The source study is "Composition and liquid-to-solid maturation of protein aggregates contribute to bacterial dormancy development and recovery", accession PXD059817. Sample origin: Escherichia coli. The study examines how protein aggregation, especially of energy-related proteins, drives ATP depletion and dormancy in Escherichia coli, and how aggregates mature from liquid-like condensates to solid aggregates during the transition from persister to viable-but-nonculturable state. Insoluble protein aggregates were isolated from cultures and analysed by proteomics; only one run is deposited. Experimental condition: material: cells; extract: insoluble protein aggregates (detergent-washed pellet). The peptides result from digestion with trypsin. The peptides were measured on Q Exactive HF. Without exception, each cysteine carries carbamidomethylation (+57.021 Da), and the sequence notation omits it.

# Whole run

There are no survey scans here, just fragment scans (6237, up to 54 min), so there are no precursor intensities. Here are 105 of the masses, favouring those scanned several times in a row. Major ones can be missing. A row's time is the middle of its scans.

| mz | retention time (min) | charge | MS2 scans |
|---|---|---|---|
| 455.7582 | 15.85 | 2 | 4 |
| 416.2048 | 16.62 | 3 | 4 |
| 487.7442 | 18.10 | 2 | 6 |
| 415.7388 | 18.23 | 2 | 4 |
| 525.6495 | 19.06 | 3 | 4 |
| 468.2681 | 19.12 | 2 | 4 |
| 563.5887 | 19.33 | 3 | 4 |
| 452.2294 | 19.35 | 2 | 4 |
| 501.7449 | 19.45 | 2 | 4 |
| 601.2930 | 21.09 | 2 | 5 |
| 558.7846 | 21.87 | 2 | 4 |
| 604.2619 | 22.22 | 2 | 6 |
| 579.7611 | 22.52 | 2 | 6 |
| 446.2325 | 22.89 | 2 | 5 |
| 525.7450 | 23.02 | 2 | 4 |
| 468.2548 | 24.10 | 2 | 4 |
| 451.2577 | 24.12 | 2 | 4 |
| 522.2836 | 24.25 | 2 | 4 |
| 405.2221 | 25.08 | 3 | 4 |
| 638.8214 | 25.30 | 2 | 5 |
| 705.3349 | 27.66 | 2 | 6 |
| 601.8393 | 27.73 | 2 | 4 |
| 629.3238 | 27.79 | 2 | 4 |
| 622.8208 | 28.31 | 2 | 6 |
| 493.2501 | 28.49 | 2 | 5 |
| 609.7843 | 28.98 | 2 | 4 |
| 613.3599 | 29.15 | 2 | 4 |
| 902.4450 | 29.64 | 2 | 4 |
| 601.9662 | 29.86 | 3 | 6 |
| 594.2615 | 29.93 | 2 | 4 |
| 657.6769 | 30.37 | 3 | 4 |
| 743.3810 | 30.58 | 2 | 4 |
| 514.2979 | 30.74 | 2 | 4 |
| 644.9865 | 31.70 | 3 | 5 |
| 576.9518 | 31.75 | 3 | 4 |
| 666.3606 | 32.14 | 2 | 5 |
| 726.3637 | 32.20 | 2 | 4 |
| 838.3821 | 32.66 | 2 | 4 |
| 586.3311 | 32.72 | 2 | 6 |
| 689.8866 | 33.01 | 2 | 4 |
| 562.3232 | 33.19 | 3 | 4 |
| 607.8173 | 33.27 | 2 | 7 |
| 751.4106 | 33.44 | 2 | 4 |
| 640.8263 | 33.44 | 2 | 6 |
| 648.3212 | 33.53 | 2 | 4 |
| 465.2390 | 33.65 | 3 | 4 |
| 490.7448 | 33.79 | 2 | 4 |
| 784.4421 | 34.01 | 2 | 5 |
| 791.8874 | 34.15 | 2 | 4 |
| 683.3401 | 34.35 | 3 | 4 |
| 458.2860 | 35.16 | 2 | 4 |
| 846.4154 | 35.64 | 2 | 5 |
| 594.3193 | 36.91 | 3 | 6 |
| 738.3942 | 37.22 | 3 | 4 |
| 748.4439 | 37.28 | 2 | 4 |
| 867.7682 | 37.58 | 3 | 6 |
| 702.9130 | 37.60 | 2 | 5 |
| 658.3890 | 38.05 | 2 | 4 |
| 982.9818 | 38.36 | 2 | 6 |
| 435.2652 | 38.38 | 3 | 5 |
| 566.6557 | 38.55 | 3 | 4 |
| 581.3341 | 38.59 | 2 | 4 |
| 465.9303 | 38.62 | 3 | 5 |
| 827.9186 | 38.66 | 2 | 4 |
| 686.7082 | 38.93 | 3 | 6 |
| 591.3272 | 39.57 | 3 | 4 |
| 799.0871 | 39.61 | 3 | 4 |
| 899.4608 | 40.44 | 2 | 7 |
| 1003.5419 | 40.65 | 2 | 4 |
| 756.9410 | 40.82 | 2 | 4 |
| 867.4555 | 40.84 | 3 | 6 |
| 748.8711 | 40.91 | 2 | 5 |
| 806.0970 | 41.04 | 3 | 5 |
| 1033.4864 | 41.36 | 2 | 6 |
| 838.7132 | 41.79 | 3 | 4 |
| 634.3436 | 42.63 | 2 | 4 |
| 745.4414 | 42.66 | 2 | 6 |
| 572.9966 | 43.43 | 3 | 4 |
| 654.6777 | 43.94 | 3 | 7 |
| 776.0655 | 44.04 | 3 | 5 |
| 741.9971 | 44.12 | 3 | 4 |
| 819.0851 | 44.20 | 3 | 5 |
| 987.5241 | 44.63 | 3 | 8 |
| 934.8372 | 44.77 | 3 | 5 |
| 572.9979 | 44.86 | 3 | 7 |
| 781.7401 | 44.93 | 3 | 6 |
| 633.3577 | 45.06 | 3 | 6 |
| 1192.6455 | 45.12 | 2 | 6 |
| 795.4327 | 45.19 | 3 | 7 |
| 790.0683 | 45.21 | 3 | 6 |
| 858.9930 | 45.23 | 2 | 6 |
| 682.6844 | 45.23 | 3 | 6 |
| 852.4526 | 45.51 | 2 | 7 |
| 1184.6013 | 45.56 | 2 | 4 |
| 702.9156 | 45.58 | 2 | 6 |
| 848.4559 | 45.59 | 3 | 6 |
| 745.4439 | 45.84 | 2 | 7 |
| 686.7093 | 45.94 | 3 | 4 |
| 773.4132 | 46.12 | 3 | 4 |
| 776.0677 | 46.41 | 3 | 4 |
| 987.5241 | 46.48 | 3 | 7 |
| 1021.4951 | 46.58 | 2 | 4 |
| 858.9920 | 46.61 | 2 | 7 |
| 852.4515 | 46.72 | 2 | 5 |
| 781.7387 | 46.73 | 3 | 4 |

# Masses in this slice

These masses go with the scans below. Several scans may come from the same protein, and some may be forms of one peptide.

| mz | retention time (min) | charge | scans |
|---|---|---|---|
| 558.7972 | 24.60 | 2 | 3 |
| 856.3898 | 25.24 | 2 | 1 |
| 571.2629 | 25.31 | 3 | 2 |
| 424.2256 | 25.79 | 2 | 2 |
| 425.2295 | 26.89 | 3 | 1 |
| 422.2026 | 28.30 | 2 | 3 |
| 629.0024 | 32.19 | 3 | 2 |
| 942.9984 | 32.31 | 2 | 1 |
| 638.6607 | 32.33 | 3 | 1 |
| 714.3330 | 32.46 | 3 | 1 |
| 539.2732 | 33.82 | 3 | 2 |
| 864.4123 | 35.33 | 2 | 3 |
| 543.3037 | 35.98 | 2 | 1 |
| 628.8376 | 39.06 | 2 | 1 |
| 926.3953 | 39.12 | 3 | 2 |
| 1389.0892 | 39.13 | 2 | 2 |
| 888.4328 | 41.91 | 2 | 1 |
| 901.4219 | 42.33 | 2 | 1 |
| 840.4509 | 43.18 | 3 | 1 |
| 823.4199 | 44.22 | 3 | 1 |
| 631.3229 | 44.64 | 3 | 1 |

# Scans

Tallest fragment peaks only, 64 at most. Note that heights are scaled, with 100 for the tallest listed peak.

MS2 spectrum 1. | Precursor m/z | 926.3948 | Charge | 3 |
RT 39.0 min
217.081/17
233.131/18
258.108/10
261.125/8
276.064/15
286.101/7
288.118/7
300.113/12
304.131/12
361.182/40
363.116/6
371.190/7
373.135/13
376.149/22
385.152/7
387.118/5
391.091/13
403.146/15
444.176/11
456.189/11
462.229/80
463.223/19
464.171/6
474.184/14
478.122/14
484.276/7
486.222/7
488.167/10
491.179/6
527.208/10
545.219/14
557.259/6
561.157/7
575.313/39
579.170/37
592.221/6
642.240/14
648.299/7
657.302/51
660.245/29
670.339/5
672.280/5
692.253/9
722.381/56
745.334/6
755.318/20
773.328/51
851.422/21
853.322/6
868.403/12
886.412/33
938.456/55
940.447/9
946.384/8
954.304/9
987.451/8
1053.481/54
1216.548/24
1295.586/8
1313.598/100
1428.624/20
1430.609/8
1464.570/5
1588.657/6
Best candidate: TDADAADLITSDCDPYDSEFITGER
How sure: 99%
Runners-up: nothing close
Marked peaks: b2 217.08, int(ADA) 258.11, int(PY) 261.13, int(DC) 276.06, b3 288.12, y3 361.18, int(AADL) 371.19, int(DADA) 373.14, int(DPY) 376.15, int(DCD) 391.09, b4 403.15, y4 462.23, b5 474.18, int(SDCD) 478.12, int(DPYD) 491.18, b6-H2O 527.21, b6 545.22, y5 575.31, int(PYDSE) 592.22, b7-H2O 642.24, y11-H2O 2+ 648.30, y11 2+ 657.30, b7 660.25, y6 722.38, a8 745.33, b8-H2O 755.32, b8 773.33, y7 851.42, b9-H2O 868.40, b9 886.41, y8 938.46, y16 2+ 946.38, b10 987.45, y9 1053.48, y10 1216.55, y11-H2O 1295.59, y11 1313.60, y12 1428.62, b14 1464.57, y13 1588.66

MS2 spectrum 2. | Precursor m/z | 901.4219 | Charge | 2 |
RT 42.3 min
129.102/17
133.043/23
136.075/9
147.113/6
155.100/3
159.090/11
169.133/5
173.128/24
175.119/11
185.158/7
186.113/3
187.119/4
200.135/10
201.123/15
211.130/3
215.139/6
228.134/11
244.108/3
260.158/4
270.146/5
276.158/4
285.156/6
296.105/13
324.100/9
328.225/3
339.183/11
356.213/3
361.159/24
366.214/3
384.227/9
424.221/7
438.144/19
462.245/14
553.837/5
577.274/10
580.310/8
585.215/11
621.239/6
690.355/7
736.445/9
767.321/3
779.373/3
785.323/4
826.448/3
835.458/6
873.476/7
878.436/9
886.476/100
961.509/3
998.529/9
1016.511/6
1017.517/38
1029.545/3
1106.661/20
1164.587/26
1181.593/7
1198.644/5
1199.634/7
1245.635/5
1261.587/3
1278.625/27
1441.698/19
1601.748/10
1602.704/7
Best candidate: TVCYNFMPVLDWTR
How sure: 99%
Runners-up: nothing close
Marked peaks: Imm-C(cam) 133.04, Imm-Y 136.08, Imm-W 159.09, a2 173.13, y1 175.12, b2 201.12, int(CY-CO) 296.11, int(CY) 324.10, b3 361.16, int(CYN) 438.14, y3 462.25, y4 577.27, int(CYNF) 585.22, b5-NH3 621.24, y5 690.36, b6-H2O 767.32, b6 785.32, y7 886.48, y8 1017.52, y9 1164.59, y10-NH3 1261.59, y10 1278.63, y11 1441.70

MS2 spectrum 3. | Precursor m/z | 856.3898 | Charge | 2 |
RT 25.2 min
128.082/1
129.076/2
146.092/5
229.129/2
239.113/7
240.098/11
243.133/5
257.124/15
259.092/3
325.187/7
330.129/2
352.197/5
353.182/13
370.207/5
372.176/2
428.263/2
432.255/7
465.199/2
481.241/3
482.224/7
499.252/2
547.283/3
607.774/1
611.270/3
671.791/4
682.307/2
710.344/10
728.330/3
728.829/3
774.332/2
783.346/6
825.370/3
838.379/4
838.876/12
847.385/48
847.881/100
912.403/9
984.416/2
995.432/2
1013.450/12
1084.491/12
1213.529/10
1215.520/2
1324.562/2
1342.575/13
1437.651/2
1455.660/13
Best candidate: QQIEEATSDYDREK
How sure: 99%
Runners-up: nothing close
Marked peaks: a2 229.13, b2-H2O 239.11, b2-NH3 240.10, int(IE) 243.13, b2 257.12, int(EE) 259.09, int(EEA) 330.13, b3-H2O 352.20, b3-NH3 353.18, b3 370.21, int(IEE) 372.18, y3 432.26, b4-H2O 481.24, b4-NH3 482.22, b4 499.25, y4 547.28, b5-NH3 611.27, y11 2+ 671.79, b6-NH3 682.31, y5 710.34, y12 2+ 728.33, y12 2+ isotope 728.83, b13-H2O 2+ 774.33, y6 825.37, parent-H2O 2+ 847.39, parent-NH3 2+ 847.88, y7 912.40, b9-H2O 984.42, y8-H2O 995.43, y8 1013.45, y9 1084.49, y10 1213.53, y11-H2O 1324.56, y11 1342.58, y12-H2O 1437.65, y12 1455.66

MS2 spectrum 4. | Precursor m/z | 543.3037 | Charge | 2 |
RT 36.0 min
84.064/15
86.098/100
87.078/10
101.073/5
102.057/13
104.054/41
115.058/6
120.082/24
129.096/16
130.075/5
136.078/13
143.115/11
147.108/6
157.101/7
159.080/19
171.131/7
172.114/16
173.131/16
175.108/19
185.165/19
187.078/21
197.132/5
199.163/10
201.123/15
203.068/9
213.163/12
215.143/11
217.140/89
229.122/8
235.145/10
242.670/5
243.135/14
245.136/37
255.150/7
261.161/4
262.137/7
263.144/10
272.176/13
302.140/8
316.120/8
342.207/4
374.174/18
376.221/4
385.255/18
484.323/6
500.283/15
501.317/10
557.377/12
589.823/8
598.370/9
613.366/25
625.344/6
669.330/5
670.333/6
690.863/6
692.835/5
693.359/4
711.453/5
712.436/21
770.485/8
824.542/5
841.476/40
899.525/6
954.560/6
Best candidate: MLEVLDIPR
How sure: 99%
Runners-up: nothing close
Marked peaks: Imm-L/I 86.10, Imm-M 104.05, int(LE) 243.14, b3 374.17, y3 385.26, y4 500.28, y5 613.37, y6 712.44, y7 841.48, y8 954.56

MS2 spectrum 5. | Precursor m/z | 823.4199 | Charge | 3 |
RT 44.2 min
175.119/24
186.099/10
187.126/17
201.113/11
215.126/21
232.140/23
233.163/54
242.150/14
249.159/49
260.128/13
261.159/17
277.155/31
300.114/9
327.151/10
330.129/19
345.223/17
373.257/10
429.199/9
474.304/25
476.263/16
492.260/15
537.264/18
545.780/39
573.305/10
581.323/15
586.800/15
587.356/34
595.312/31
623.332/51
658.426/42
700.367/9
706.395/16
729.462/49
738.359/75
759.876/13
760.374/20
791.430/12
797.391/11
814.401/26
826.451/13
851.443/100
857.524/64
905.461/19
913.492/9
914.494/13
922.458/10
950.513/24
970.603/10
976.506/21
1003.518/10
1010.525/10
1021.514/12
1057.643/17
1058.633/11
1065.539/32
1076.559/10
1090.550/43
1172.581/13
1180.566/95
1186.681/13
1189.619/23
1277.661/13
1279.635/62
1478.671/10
Best candidate: LYGDKLTNANVVDDVIDFMLGR
How sure: 99%
Runners-up: nothing close
Marked peaks: y1 175.12, y2 232.14, a2 249.16, b2 277.16, int(VDD) 330.13, y3 345.22, int(VVDD) 429.20, y4 476.26, b10-NH3 2+ 537.26, b10 2+ 545.78, b11-NH3 2+ 586.80, b11 2+ 595.31, y5 623.33, y6 738.36, b14 2+ 759.88, b14 2+ isotope 760.37, b7 791.43, y7 851.44, y8 950.51, b9 976.51, y18 2+ 1010.53, y9 1065.54, b10 1090.55, b11-NH3 1172.58, y10 1180.57, b11 1189.62, y11 1279.64

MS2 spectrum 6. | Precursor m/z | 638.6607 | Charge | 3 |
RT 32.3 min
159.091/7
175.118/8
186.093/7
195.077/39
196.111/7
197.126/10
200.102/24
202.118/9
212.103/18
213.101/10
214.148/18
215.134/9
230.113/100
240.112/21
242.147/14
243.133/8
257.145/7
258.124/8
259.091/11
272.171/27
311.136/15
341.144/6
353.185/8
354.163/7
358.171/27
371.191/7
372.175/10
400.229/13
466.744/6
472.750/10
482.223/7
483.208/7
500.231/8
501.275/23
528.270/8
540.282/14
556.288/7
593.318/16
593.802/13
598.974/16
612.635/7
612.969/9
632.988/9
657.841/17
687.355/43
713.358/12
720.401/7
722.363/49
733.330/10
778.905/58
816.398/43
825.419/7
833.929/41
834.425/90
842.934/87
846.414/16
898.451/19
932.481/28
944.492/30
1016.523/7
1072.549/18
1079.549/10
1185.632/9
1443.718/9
Best candidate: TQQIEELQKEWTQPR
How sure: 99%
Runners-up: nothing close
Marked peaks: Imm-W 159.09, y1 175.12, a2 202.12, b2-H2O 212.10, b2 230.11, int(QI) 242.15, int(IE) 243.13, int(EE) 259.09, y2 272.17, b3-NH3 341.14, int(IEE-H2O) 354.16, b3 358.17, int(QIE) 371.19, int(IEE) 372.18, y3 400.23, y7 2+ 472.75, int(QIEE) 500.23, y4 501.28, y8-NH3 2+ 528.27, y9 2+ 593.32, parent-NH3 3+ 632.99, y10 2+ 657.84, y5 687.36, y11-H2O 2+ 713.36, y11 2+ 722.36, y12 2+ 778.91, y6 816.40, y13-H2O 2+ 833.93, y13-NH3 2+ 834.43, y13 2+ 842.93, y14-NH3 2+ 898.45, y7 944.49, y8 1072.55, y9 1185.63, y11 1443.72

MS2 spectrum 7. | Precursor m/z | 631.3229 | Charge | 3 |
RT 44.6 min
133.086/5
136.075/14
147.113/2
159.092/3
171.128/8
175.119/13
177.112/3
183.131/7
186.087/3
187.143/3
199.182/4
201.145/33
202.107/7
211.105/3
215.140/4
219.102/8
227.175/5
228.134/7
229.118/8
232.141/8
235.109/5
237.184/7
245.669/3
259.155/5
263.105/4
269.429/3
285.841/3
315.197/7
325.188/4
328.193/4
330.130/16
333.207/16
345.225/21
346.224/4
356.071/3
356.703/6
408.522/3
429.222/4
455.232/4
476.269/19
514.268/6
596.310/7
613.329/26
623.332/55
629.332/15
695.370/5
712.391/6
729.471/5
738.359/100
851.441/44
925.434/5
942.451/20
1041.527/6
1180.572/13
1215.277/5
Against scan 5, the neutral mass is about 576.29 Da lighter. Recurring here: scan 5's y1, y2, y3, y4, y5, y6, y7 and y10. Shifted by that mass: that scan's b7 to 215.14 (b2 here), b10 to 514.27 (b5 here), b11 to 613.33 (b6 here).
Best candidate: LTNANVVDDVIDFMLGR
How sure: 99%
Runners-up: nothing close
Marked peaks: y1 175.12, int(NA) 186.09, a2 187.14, b2 215.14, int(ID) 229.12, y2 232.14, int(DF-CO) 235.11, int(DF) 263.11, y3-NH3 328.19, int(VDD) 330.13, y3 345.23, y4 476.27, b5 514.27, b6-NH3 596.31, b6 613.33, y5 623.33, b7-NH3 695.37, b7 712.39, y6 738.36, y7 851.44, b9-NH3 925.43, b9 942.45, b10 1041.53, y10 1180.57

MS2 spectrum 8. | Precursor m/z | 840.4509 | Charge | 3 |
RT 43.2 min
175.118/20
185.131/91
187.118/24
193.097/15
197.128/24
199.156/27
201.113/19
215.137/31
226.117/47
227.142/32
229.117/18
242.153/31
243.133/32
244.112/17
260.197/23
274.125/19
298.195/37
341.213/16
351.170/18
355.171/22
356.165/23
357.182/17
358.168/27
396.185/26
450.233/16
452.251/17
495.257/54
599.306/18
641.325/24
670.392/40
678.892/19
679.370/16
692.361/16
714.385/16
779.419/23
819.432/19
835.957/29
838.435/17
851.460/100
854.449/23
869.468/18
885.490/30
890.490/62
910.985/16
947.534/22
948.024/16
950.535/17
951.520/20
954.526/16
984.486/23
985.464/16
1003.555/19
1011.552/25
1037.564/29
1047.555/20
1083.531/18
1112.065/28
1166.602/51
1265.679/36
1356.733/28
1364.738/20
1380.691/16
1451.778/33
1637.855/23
Best candidate: AIIEDAGLVWSVVESVPIHEDIK
How sure: 99%
Runners-up: nothing close
Marked peaks: b2 185.13, y2 260.20, y5 641.33, y14 2+ 819.43, y7 851.46, y8 950.54, y9 1037.56, y10 1166.60, y11 1265.68, y12 1364.74, y13 1451.78, y14 1637.86

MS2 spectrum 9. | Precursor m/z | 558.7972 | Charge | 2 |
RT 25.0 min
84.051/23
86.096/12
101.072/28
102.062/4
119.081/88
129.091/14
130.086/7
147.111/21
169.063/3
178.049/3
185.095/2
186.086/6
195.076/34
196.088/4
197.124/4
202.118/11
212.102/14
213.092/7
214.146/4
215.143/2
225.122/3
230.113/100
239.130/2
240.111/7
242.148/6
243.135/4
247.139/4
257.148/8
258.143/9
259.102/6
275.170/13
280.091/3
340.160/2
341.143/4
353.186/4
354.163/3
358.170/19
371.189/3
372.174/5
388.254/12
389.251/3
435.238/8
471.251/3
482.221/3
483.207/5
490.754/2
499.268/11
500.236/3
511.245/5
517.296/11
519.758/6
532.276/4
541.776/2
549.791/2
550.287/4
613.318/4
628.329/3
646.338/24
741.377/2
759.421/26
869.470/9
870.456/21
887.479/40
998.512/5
Compared with scan 6, this peptide measures about 797.38 Da lighter. Shared peaks include scan 6's b2 and b3. Shifted by that mass: that scan's y7 to 147.11 (y1 here), y8 to 275.17 (y2 here), y9 to 388.25 (y3 here), y11 to 646.34 (y5 here).
Best candidate: TQQIEELQK
How sure: 99%
Runners-up: nothing close
Marked peaks: Imm-L/I 86.10, Imm-Q 101.07, y1-NH3 130.09, y1 147.11, a2 202.12, b2-H2O 212.10, int(IE-H2O) 225.12, b2 230.11, int(QI) 242.15, int(IE) 243.14, y2-NH3 258.14, y2 275.17, b3-H2O 340.16, b3-NH3 341.14, int(IEE-H2O) 354.16, b3 358.17, int(QIE) 371.19, int(IEE) 372.17, y3 388.25, y7-H2O 2+ 435.24, b4 471.25, y8-H2O 2+ 499.27, int(QIEE) 500.24, y4 517.30, parent-H2O 2+ 549.79, parent-NH3 2+ 550.29, y5-H2O 628.33, y5 646.34, y6 759.42, y7-H2O 869.47, y7-NH3 870.46, y7 887.48, y8-NH3 998.51

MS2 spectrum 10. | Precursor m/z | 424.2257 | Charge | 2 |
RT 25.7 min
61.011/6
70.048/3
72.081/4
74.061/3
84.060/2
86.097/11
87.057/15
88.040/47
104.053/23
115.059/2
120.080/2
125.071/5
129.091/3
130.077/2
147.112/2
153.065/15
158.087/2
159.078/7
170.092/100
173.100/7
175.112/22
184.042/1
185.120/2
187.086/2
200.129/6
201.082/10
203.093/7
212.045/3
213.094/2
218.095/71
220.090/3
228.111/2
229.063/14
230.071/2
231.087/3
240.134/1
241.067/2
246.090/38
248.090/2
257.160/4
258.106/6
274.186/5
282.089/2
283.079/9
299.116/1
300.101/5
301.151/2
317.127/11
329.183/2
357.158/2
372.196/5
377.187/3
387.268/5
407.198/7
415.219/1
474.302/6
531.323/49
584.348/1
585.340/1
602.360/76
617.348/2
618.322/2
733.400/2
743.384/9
Best candidate: NMAGSLVR
How sure: 99%
Runners-up: nothing close
Marked peaks: Imm-V 72.08, Imm-L/I 86.10, Imm-M 104.05, a2 218.10, b2-NH3 229.06, b2 246.09, y2-NH3 257.16, y2 274.19, b3-H2O 299.12, b3-NH3 300.10, b3 317.13, int(AGSL) 329.18, y3 387.27, parent-H2O 2+ 415.22, y4 474.30, y5 531.32, y6-H2O 584.35, y6 602.36, y7 733.40

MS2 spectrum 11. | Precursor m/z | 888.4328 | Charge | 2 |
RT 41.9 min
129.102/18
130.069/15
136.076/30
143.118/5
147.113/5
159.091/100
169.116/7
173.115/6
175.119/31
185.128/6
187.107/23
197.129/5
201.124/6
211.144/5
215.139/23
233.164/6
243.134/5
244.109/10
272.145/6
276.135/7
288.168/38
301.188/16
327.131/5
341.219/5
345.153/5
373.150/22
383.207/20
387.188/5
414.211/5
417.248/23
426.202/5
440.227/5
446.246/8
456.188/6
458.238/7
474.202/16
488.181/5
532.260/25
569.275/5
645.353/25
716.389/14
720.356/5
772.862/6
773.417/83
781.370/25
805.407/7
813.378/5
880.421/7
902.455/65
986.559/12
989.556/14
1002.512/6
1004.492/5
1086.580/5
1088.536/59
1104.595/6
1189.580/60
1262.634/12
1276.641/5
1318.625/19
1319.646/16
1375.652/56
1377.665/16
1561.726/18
Best candidate: LTWGETWEGALDEIR
How sure: 99%
Runners-up: nothing close
Marked peaks: Imm-W 159.09, y1 175.12, int(AL) 185.13, b2-H2O 197.13, b2 215.14, int(EI) 243.13, int(WG) 244.11, int(TWG) 345.15, int(WGE) 373.15, b3-H2O 383.21, y3 417.25, b4-H2O 440.23, b4 458.24, b5-H2O 569.28, y5 645.35, y6 716.39, y13-NH3 2+ 772.86, y7 773.42, y13 2+ 781.37, y8 902.46, y9 1088.54, y10 1189.58, y11 1318.63, y12 1375.65, y13 1561.73

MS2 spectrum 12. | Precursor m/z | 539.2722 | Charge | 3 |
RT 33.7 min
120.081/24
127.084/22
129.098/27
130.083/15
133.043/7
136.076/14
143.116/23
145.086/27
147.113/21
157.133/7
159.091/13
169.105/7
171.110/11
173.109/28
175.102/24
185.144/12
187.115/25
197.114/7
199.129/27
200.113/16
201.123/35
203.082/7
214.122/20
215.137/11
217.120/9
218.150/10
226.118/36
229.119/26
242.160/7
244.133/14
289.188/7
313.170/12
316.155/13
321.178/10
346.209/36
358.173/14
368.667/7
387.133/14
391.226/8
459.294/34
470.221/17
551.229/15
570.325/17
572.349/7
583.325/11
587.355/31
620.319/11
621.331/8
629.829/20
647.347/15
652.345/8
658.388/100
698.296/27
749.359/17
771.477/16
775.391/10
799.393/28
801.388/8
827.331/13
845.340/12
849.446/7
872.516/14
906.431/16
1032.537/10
Best candidate: GSVNPECTLAQLGAAK
How sure: 99%
Runners-up: nothing close
Marked peaks: Imm-C(cam) 133.04, y1 147.11, y2-NH3 201.12, y2 218.15, b3-H2O 226.12, b3 244.13, y3 289.19, y7-NH3 2+ 321.18, y4 346.21, b4 358.17, int(PEC) 387.13, y5 459.29, y6-NH3 570.33, y6 587.36, y12 2+ 629.83, y7 658.39, y8 771.48, b8-H2O 827.33, b8 845.34, y9 872.52, y10 1032.54

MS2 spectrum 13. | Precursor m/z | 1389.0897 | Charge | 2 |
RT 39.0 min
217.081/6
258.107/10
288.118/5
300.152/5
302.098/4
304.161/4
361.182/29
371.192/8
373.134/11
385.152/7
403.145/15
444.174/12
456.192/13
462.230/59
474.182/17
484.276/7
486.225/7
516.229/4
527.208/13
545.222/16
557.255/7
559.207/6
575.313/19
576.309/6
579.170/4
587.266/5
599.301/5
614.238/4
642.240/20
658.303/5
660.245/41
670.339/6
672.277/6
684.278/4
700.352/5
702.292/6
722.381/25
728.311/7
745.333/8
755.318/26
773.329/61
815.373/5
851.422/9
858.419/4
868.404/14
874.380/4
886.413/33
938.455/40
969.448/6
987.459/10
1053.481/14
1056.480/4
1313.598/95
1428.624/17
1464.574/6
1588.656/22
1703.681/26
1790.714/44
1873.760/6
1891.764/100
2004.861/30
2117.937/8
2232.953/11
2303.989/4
Same neutral mass as scan 1, in a different charge state and at about the same time. Recurring here: scan 1's y5, y6, y7, y8, y9, y11, y12 and y13.
Best candidate: TDADAADLITSDCDPYDSEFITGER
How sure: 99%
Runners-up: nothing close
Marked peaks: b2 217.08, int(ADA) 258.11, b3 288.12, int(ADL) 300.15, int(DAD) 302.10, y2 304.16, y3 361.18, int(AADL) 371.19, int(DADA) 373.13, b4 403.15, y4 462.23, b5 474.18, b6-H2O 527.21, b6 545.22, y5 575.31, b7-H2O 642.24, b7 660.25, y6 722.38, a8 745.33, b8-H2O 755.32, b8 773.33, y7 851.42, a9 858.42, b9-H2O 868.40, b9 886.41, y8 938.46, b10-H2O 969.45, b10 987.46, y9 1053.48, b11-H2O 1056.48, y11 1313.60, y12 1428.62, b14 1464.57, y13 1588.66, y14 1703.68, y15 1790.71, y16-H2O 1873.76, y16 1891.76, y17 2004.86, y18 2117.94, y19 2232.95, y20 2303.99

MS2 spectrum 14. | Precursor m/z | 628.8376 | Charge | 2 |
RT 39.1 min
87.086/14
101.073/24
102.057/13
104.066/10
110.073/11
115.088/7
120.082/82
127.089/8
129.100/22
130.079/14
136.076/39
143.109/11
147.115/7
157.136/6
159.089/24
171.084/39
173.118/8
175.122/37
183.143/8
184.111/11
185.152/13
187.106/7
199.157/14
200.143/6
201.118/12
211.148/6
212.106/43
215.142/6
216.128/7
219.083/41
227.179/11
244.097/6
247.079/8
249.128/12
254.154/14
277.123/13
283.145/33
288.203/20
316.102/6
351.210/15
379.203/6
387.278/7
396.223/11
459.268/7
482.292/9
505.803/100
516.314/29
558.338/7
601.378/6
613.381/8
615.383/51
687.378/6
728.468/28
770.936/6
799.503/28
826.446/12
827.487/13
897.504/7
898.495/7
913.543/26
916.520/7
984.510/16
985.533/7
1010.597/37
Best candidate: DMPNALVEVLR
How sure: 99%
Runners-up: nothing close
Marked peaks: y1 175.12, y2 288.20, int(PNAL) 396.22, y9 2+ 505.80, y4 516.31, y5 615.38, y6 728.47, y7 799.50, y8 913.54, y9 1010.60

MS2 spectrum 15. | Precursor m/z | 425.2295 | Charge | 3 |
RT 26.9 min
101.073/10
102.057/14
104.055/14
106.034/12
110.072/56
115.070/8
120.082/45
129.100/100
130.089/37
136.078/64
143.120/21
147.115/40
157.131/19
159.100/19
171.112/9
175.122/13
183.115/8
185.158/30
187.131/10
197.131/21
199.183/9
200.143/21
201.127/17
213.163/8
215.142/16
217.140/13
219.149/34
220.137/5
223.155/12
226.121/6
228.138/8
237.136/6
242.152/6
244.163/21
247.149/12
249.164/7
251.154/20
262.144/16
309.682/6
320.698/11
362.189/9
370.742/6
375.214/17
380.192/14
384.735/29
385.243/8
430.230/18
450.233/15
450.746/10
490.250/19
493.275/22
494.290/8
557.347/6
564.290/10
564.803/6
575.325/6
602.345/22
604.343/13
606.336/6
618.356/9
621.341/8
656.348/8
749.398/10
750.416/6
Best candidate: HLELYKDIDK
How sure: 99%
Runners-up: nothing close
Marked peaks: Imm-E 102.06, Imm-H 110.07, y1-NH3 130.09, Imm-Y 136.08, y1 147.12, a2 223.16, b4 2+ 247.15, b2 251.15, y2 262.14, y5 2+ 309.68, b3-H2O 362.19, b3 380.19, b7 2+ 450.23, y4 490.25, b4 493.28, b9 2+ 564.29, y5 618.36, b5 656.35

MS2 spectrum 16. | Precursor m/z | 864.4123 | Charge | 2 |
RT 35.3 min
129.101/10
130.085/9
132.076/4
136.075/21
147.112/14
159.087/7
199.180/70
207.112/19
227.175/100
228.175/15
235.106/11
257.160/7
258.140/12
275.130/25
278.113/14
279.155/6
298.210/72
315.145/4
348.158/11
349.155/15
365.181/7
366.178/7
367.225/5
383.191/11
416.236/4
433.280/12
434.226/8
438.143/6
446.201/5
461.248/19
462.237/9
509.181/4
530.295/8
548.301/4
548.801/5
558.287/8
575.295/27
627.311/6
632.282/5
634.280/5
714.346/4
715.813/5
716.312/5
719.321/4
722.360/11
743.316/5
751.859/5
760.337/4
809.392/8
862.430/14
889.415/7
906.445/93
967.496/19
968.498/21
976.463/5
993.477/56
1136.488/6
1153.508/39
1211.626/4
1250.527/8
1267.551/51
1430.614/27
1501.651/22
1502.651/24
Best candidate: LLAYNCSPSFNWQK
How sure: 99%
Runners-up: nothing close
Marked peaks: y1-H2O 129.10, y1-NH3 130.09, Imm-Y 136.08, y1 147.11, a2 199.18, int(AY-CO) 207.11, b2 227.18, int(AY) 235.11, y2-H2O 257.16, int(YN) 278.11, b3 298.21, int(WQ) 315.15, int(YNC) 438.14, int(PSFN) 446.20, y3 461.25, int(LAYN) 462.24, int(AYNC) 509.18, b5-NH3 558.29, y4 575.30, int(PSFNW) 632.28, y10 2+ 634.28, y11 2+ 715.81, y11 2+ isotope 716.31, y5 722.36, int(PSFNWQ) 760.34, y6 809.39, y7-NH3 889.42, y7 906.45, y8 993.48, y9 1153.51, y10 1267.55, y11 1430.61, y12 1501.65, y12 isotope 1502.65

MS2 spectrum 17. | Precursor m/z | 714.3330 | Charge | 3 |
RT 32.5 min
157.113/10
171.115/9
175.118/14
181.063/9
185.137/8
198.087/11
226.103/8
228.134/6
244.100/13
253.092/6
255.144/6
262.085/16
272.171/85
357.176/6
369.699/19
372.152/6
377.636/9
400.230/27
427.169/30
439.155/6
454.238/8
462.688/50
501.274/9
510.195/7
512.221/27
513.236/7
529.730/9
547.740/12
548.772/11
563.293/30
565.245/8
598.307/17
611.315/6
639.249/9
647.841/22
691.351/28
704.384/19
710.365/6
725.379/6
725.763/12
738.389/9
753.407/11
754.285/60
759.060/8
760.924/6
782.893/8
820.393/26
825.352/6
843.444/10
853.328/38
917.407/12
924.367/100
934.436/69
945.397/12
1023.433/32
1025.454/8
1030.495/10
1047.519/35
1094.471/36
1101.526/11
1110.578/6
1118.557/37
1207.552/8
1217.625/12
Best candidate: HDGEAEDVAVALNEQYQPR
How sure: 99%
Runners-up: nothing close
Marked peaks: y1 175.12, int(LN) 228.13, b2 253.09, y2-NH3 255.14, y2 272.17, int(LNE) 357.18, int(NEQ) 372.15, b7 2+ 377.64, y3 400.23, b8 2+ 427.17, b4 439.16, b9 2+ 462.69, b5 510.20, b10 2+ 512.22, b11 2+ 547.74, y4 563.29, y5 691.35, y6 820.39, b8 853.33, y7-NH3 917.41, b9 924.37, y7 934.44, b10 1023.43, y8-NH3 1030.50, y8 1047.52, b11 1094.47, y9-NH3 1101.53, y9 1118.56, b12 1207.55, y10 1217.63

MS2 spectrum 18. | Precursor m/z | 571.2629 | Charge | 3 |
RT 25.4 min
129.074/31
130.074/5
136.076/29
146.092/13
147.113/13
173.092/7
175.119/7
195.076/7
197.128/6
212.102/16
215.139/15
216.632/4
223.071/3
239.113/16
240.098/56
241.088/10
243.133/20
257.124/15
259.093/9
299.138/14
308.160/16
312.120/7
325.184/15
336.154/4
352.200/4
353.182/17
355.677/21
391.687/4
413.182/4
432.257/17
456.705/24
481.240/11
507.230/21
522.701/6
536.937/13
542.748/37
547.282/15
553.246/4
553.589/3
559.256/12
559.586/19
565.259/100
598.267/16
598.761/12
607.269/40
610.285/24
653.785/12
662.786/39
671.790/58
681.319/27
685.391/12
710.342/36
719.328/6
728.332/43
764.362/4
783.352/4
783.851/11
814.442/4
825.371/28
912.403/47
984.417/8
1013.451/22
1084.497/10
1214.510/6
Same neutral mass as scan 3, in a different charge state and at about the same time. Shared peaks include that scan's y4, y5, y6, y7, y8, y9, y11 2+ and y12 2+.
Best candidate: QQIEEATSDYDREK
How sure: 99%
Runners-up: nothing close
Marked peaks: Imm-Y 136.08, y1 147.11, int(AT) 173.09, int(IE-CO) 215.14, y3 2+ 216.63, b2-H2O 239.11, b2-NH3 240.10, int(IE) 243.13, b2 257.12, int(EE) 259.09, b3-H2O 352.20, b3-NH3 353.18, y5 2+ 355.68, y3 432.26, y7 2+ 456.71, b4-H2O 481.24, y8 2+ 507.23, y9 2+ 542.75, y4 547.28, parent-H2O 3+ 565.26, y10-H2O 2+ 598.27, y10-NH3 2+ 598.76, y10 2+ 607.27, b5-H2O 610.29, y11-H2O 2+ 662.79, y11 2+ 671.79, b6-H2O 681.32, y5 710.34, y12-H2O 2+ 719.33, y12 2+ 728.33, y13-NH3 2+ 783.85, y6 825.37, y7 912.40, b9-H2O 984.42, y8 1013.45, y9 1084.50

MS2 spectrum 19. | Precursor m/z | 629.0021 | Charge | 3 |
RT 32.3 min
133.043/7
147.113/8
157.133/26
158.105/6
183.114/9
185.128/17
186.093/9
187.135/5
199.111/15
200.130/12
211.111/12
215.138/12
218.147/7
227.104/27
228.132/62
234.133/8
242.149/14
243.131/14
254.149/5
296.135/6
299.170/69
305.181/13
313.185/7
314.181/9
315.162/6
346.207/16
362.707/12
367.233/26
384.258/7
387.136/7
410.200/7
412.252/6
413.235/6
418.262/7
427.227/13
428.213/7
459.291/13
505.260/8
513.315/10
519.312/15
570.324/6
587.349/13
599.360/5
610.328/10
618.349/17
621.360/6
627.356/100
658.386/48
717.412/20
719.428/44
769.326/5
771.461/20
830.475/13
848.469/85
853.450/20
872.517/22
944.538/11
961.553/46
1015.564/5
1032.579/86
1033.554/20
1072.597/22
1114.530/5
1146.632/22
Compared with scan 12, the neutral mass is about 269.19 Da heavier. Recurring here: that scan's y1, y2, y4, y5, y6, y7 and y9. Shifted by that mass: that scan's b3 to 513.32 (b5 here), b4 to 627.36 (b6 here), b8 to 1114.53 (b10 here).
Best candidate: LRGSVNPECTLAQLGAAK
How sure: 99%
Runners-up: nothing close
Marked peaks: Imm-C(cam) 133.04, y1 147.11, b4-NH3 2+ 199.11, y2 218.15, int(LGA) 242.15, int(QLG) 299.17, int(LAQ) 313.19, b6 2+ 314.18, y4 346.21, b7 2+ 362.71, b8 2+ 427.23, y5 459.29, b5 513.32, y6-NH3 570.32, y6 587.35, a6 599.36, b6-NH3 610.33, b6 627.36, y7 658.39, b8 853.45, y9 872.52, b10 1114.53

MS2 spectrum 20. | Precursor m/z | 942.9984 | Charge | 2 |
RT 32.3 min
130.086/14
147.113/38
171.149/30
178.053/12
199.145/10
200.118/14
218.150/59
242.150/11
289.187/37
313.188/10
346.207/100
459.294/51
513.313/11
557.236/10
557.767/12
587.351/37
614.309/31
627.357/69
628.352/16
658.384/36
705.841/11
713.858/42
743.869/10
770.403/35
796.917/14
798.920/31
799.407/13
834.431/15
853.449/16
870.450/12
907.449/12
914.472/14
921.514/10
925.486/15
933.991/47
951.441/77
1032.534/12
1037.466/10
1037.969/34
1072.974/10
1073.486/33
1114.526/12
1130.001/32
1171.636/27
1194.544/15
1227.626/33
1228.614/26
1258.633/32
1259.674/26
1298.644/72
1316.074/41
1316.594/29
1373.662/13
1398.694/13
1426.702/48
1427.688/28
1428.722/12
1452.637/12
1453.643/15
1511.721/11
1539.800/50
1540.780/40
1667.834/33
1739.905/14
The same neutral mass as scan 19, in a different charge state and at about the same time. The peaks in common include scan 19's b8, b10, y1, y2, y4, y5, y6 and y7.
Best candidate: LRGSVNPECTLAQLGAAK
How sure: 99%
Runners-up: nothing close
Marked peaks: y1-NH3 130.09, y1 147.11, y2 218.15, int(QL) 242.15, y3 289.19, int(LAQ) 313.19, y4 346.21, y5 459.29, b5 513.31, b10 2+ 557.77, y6 587.35, b11 2+ 614.31, b6 627.36, y7 658.38, b13 2+ 713.86, b14 2+ 770.40, b15 2+ 798.92, y16-H2O 2+ 799.41, b16 2+ 834.43, b8 853.45, parent-H2O 2+ 933.99, y10 1032.53, b10 1114.53, b11 1227.63, y12 1258.63, b12 1298.64, b13 1426.70, b14 1539.80, y15-H2O 1540.78, b16 1667.83

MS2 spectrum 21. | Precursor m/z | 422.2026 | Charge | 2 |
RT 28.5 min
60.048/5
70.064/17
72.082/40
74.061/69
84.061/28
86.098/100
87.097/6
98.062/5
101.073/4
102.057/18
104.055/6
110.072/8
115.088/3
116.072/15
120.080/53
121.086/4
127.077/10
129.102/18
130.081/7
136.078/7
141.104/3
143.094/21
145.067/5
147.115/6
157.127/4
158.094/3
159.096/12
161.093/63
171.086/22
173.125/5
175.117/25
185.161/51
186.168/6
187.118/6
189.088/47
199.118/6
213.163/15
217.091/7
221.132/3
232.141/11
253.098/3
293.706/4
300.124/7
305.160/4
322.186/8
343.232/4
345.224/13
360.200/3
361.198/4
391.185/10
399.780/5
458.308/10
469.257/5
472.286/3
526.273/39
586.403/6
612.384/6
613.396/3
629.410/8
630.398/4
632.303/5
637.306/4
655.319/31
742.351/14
Best candidate: TSEGFFR
How sure: 99%
Runners-up: nothing close
Marked peaks: a1 74.06, Imm-F 120.08, y1-NH3 158.09, a2 161.09, y1 175.12, b2 189.09, b3-H2O 300.12, y2-NH3 305.16, y2 322.19, y3 469.26, y4 526.27, y5-H2O 637.31, y5 655.32, y6 742.35

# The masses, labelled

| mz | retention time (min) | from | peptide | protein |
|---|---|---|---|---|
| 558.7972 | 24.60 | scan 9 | TQQIEELQK | aceA |
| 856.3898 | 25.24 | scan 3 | QQIEEATSDYDREK | groEL |
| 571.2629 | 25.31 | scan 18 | QQIEEATSDYDREK | groEL |
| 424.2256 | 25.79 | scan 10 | NMAGSLVR | rplQ |
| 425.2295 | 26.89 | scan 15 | HLELYKDIDK | uxuA |
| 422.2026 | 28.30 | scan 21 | TSEGFFR | aceA |
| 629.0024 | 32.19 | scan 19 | LRGSVNPECTLAQLGAAK | aceA |
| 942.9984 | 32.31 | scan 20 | LRGSVNPECTLAQLGAAK | aceA |
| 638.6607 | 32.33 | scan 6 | TQQIEELQKEWTQPR | aceA |
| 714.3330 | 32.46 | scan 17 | HDGEAEDVAVALNEQYQPR | glyS |
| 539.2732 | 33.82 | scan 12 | GSVNPECTLAQLGAAK | aceA |
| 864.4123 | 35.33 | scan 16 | LLAYNCSPSFNWQK | aceA |
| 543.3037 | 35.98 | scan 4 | MLEVLDIPR | glpK |
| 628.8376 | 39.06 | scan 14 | DMPNALVEVLR | ppk |
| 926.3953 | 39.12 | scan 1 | TDADAADLITSDCDPYDSEFITGER | aceA |
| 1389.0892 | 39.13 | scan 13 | TDADAADLITSDCDPYDSEFITGER | aceA |
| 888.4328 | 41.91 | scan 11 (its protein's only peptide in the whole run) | LTWGETWEGALDEIR | ygeY (rests on one peptide) |
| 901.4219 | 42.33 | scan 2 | TVCYNFMPVLDWTR | uxuA |
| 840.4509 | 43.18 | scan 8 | AIIEDAGLVWSVVESVPIHEDIK | uxuA |
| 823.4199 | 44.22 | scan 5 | LYGDKLTNANVVDDVIDFMLGR | glyS |
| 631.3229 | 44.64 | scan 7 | LTNANVVDDVIDFMLGR | glyS |

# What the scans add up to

- Scans 1, 6, 9, 12, 13, 16, 19, 20 and 21: 7 peptides of Isocitrate lyase (aceA, P0A9G6). These scans cover residues 5-19, 35-52, 233-264 and 313-326 of its 434 residues.
- Scans 2, 8 and 15: 3 peptides of Mannonate dehydratase (uxuA, P24215). These scans cover residues 50-72, 99-112 and 196-205 of its 394 residues.
- Scans 5, 7 and 17: 3 peptides of Glycine--tRNA ligase beta subunit (glyS, P00961). These scans cover residues 419-437 and 510-531 of its 689 residues.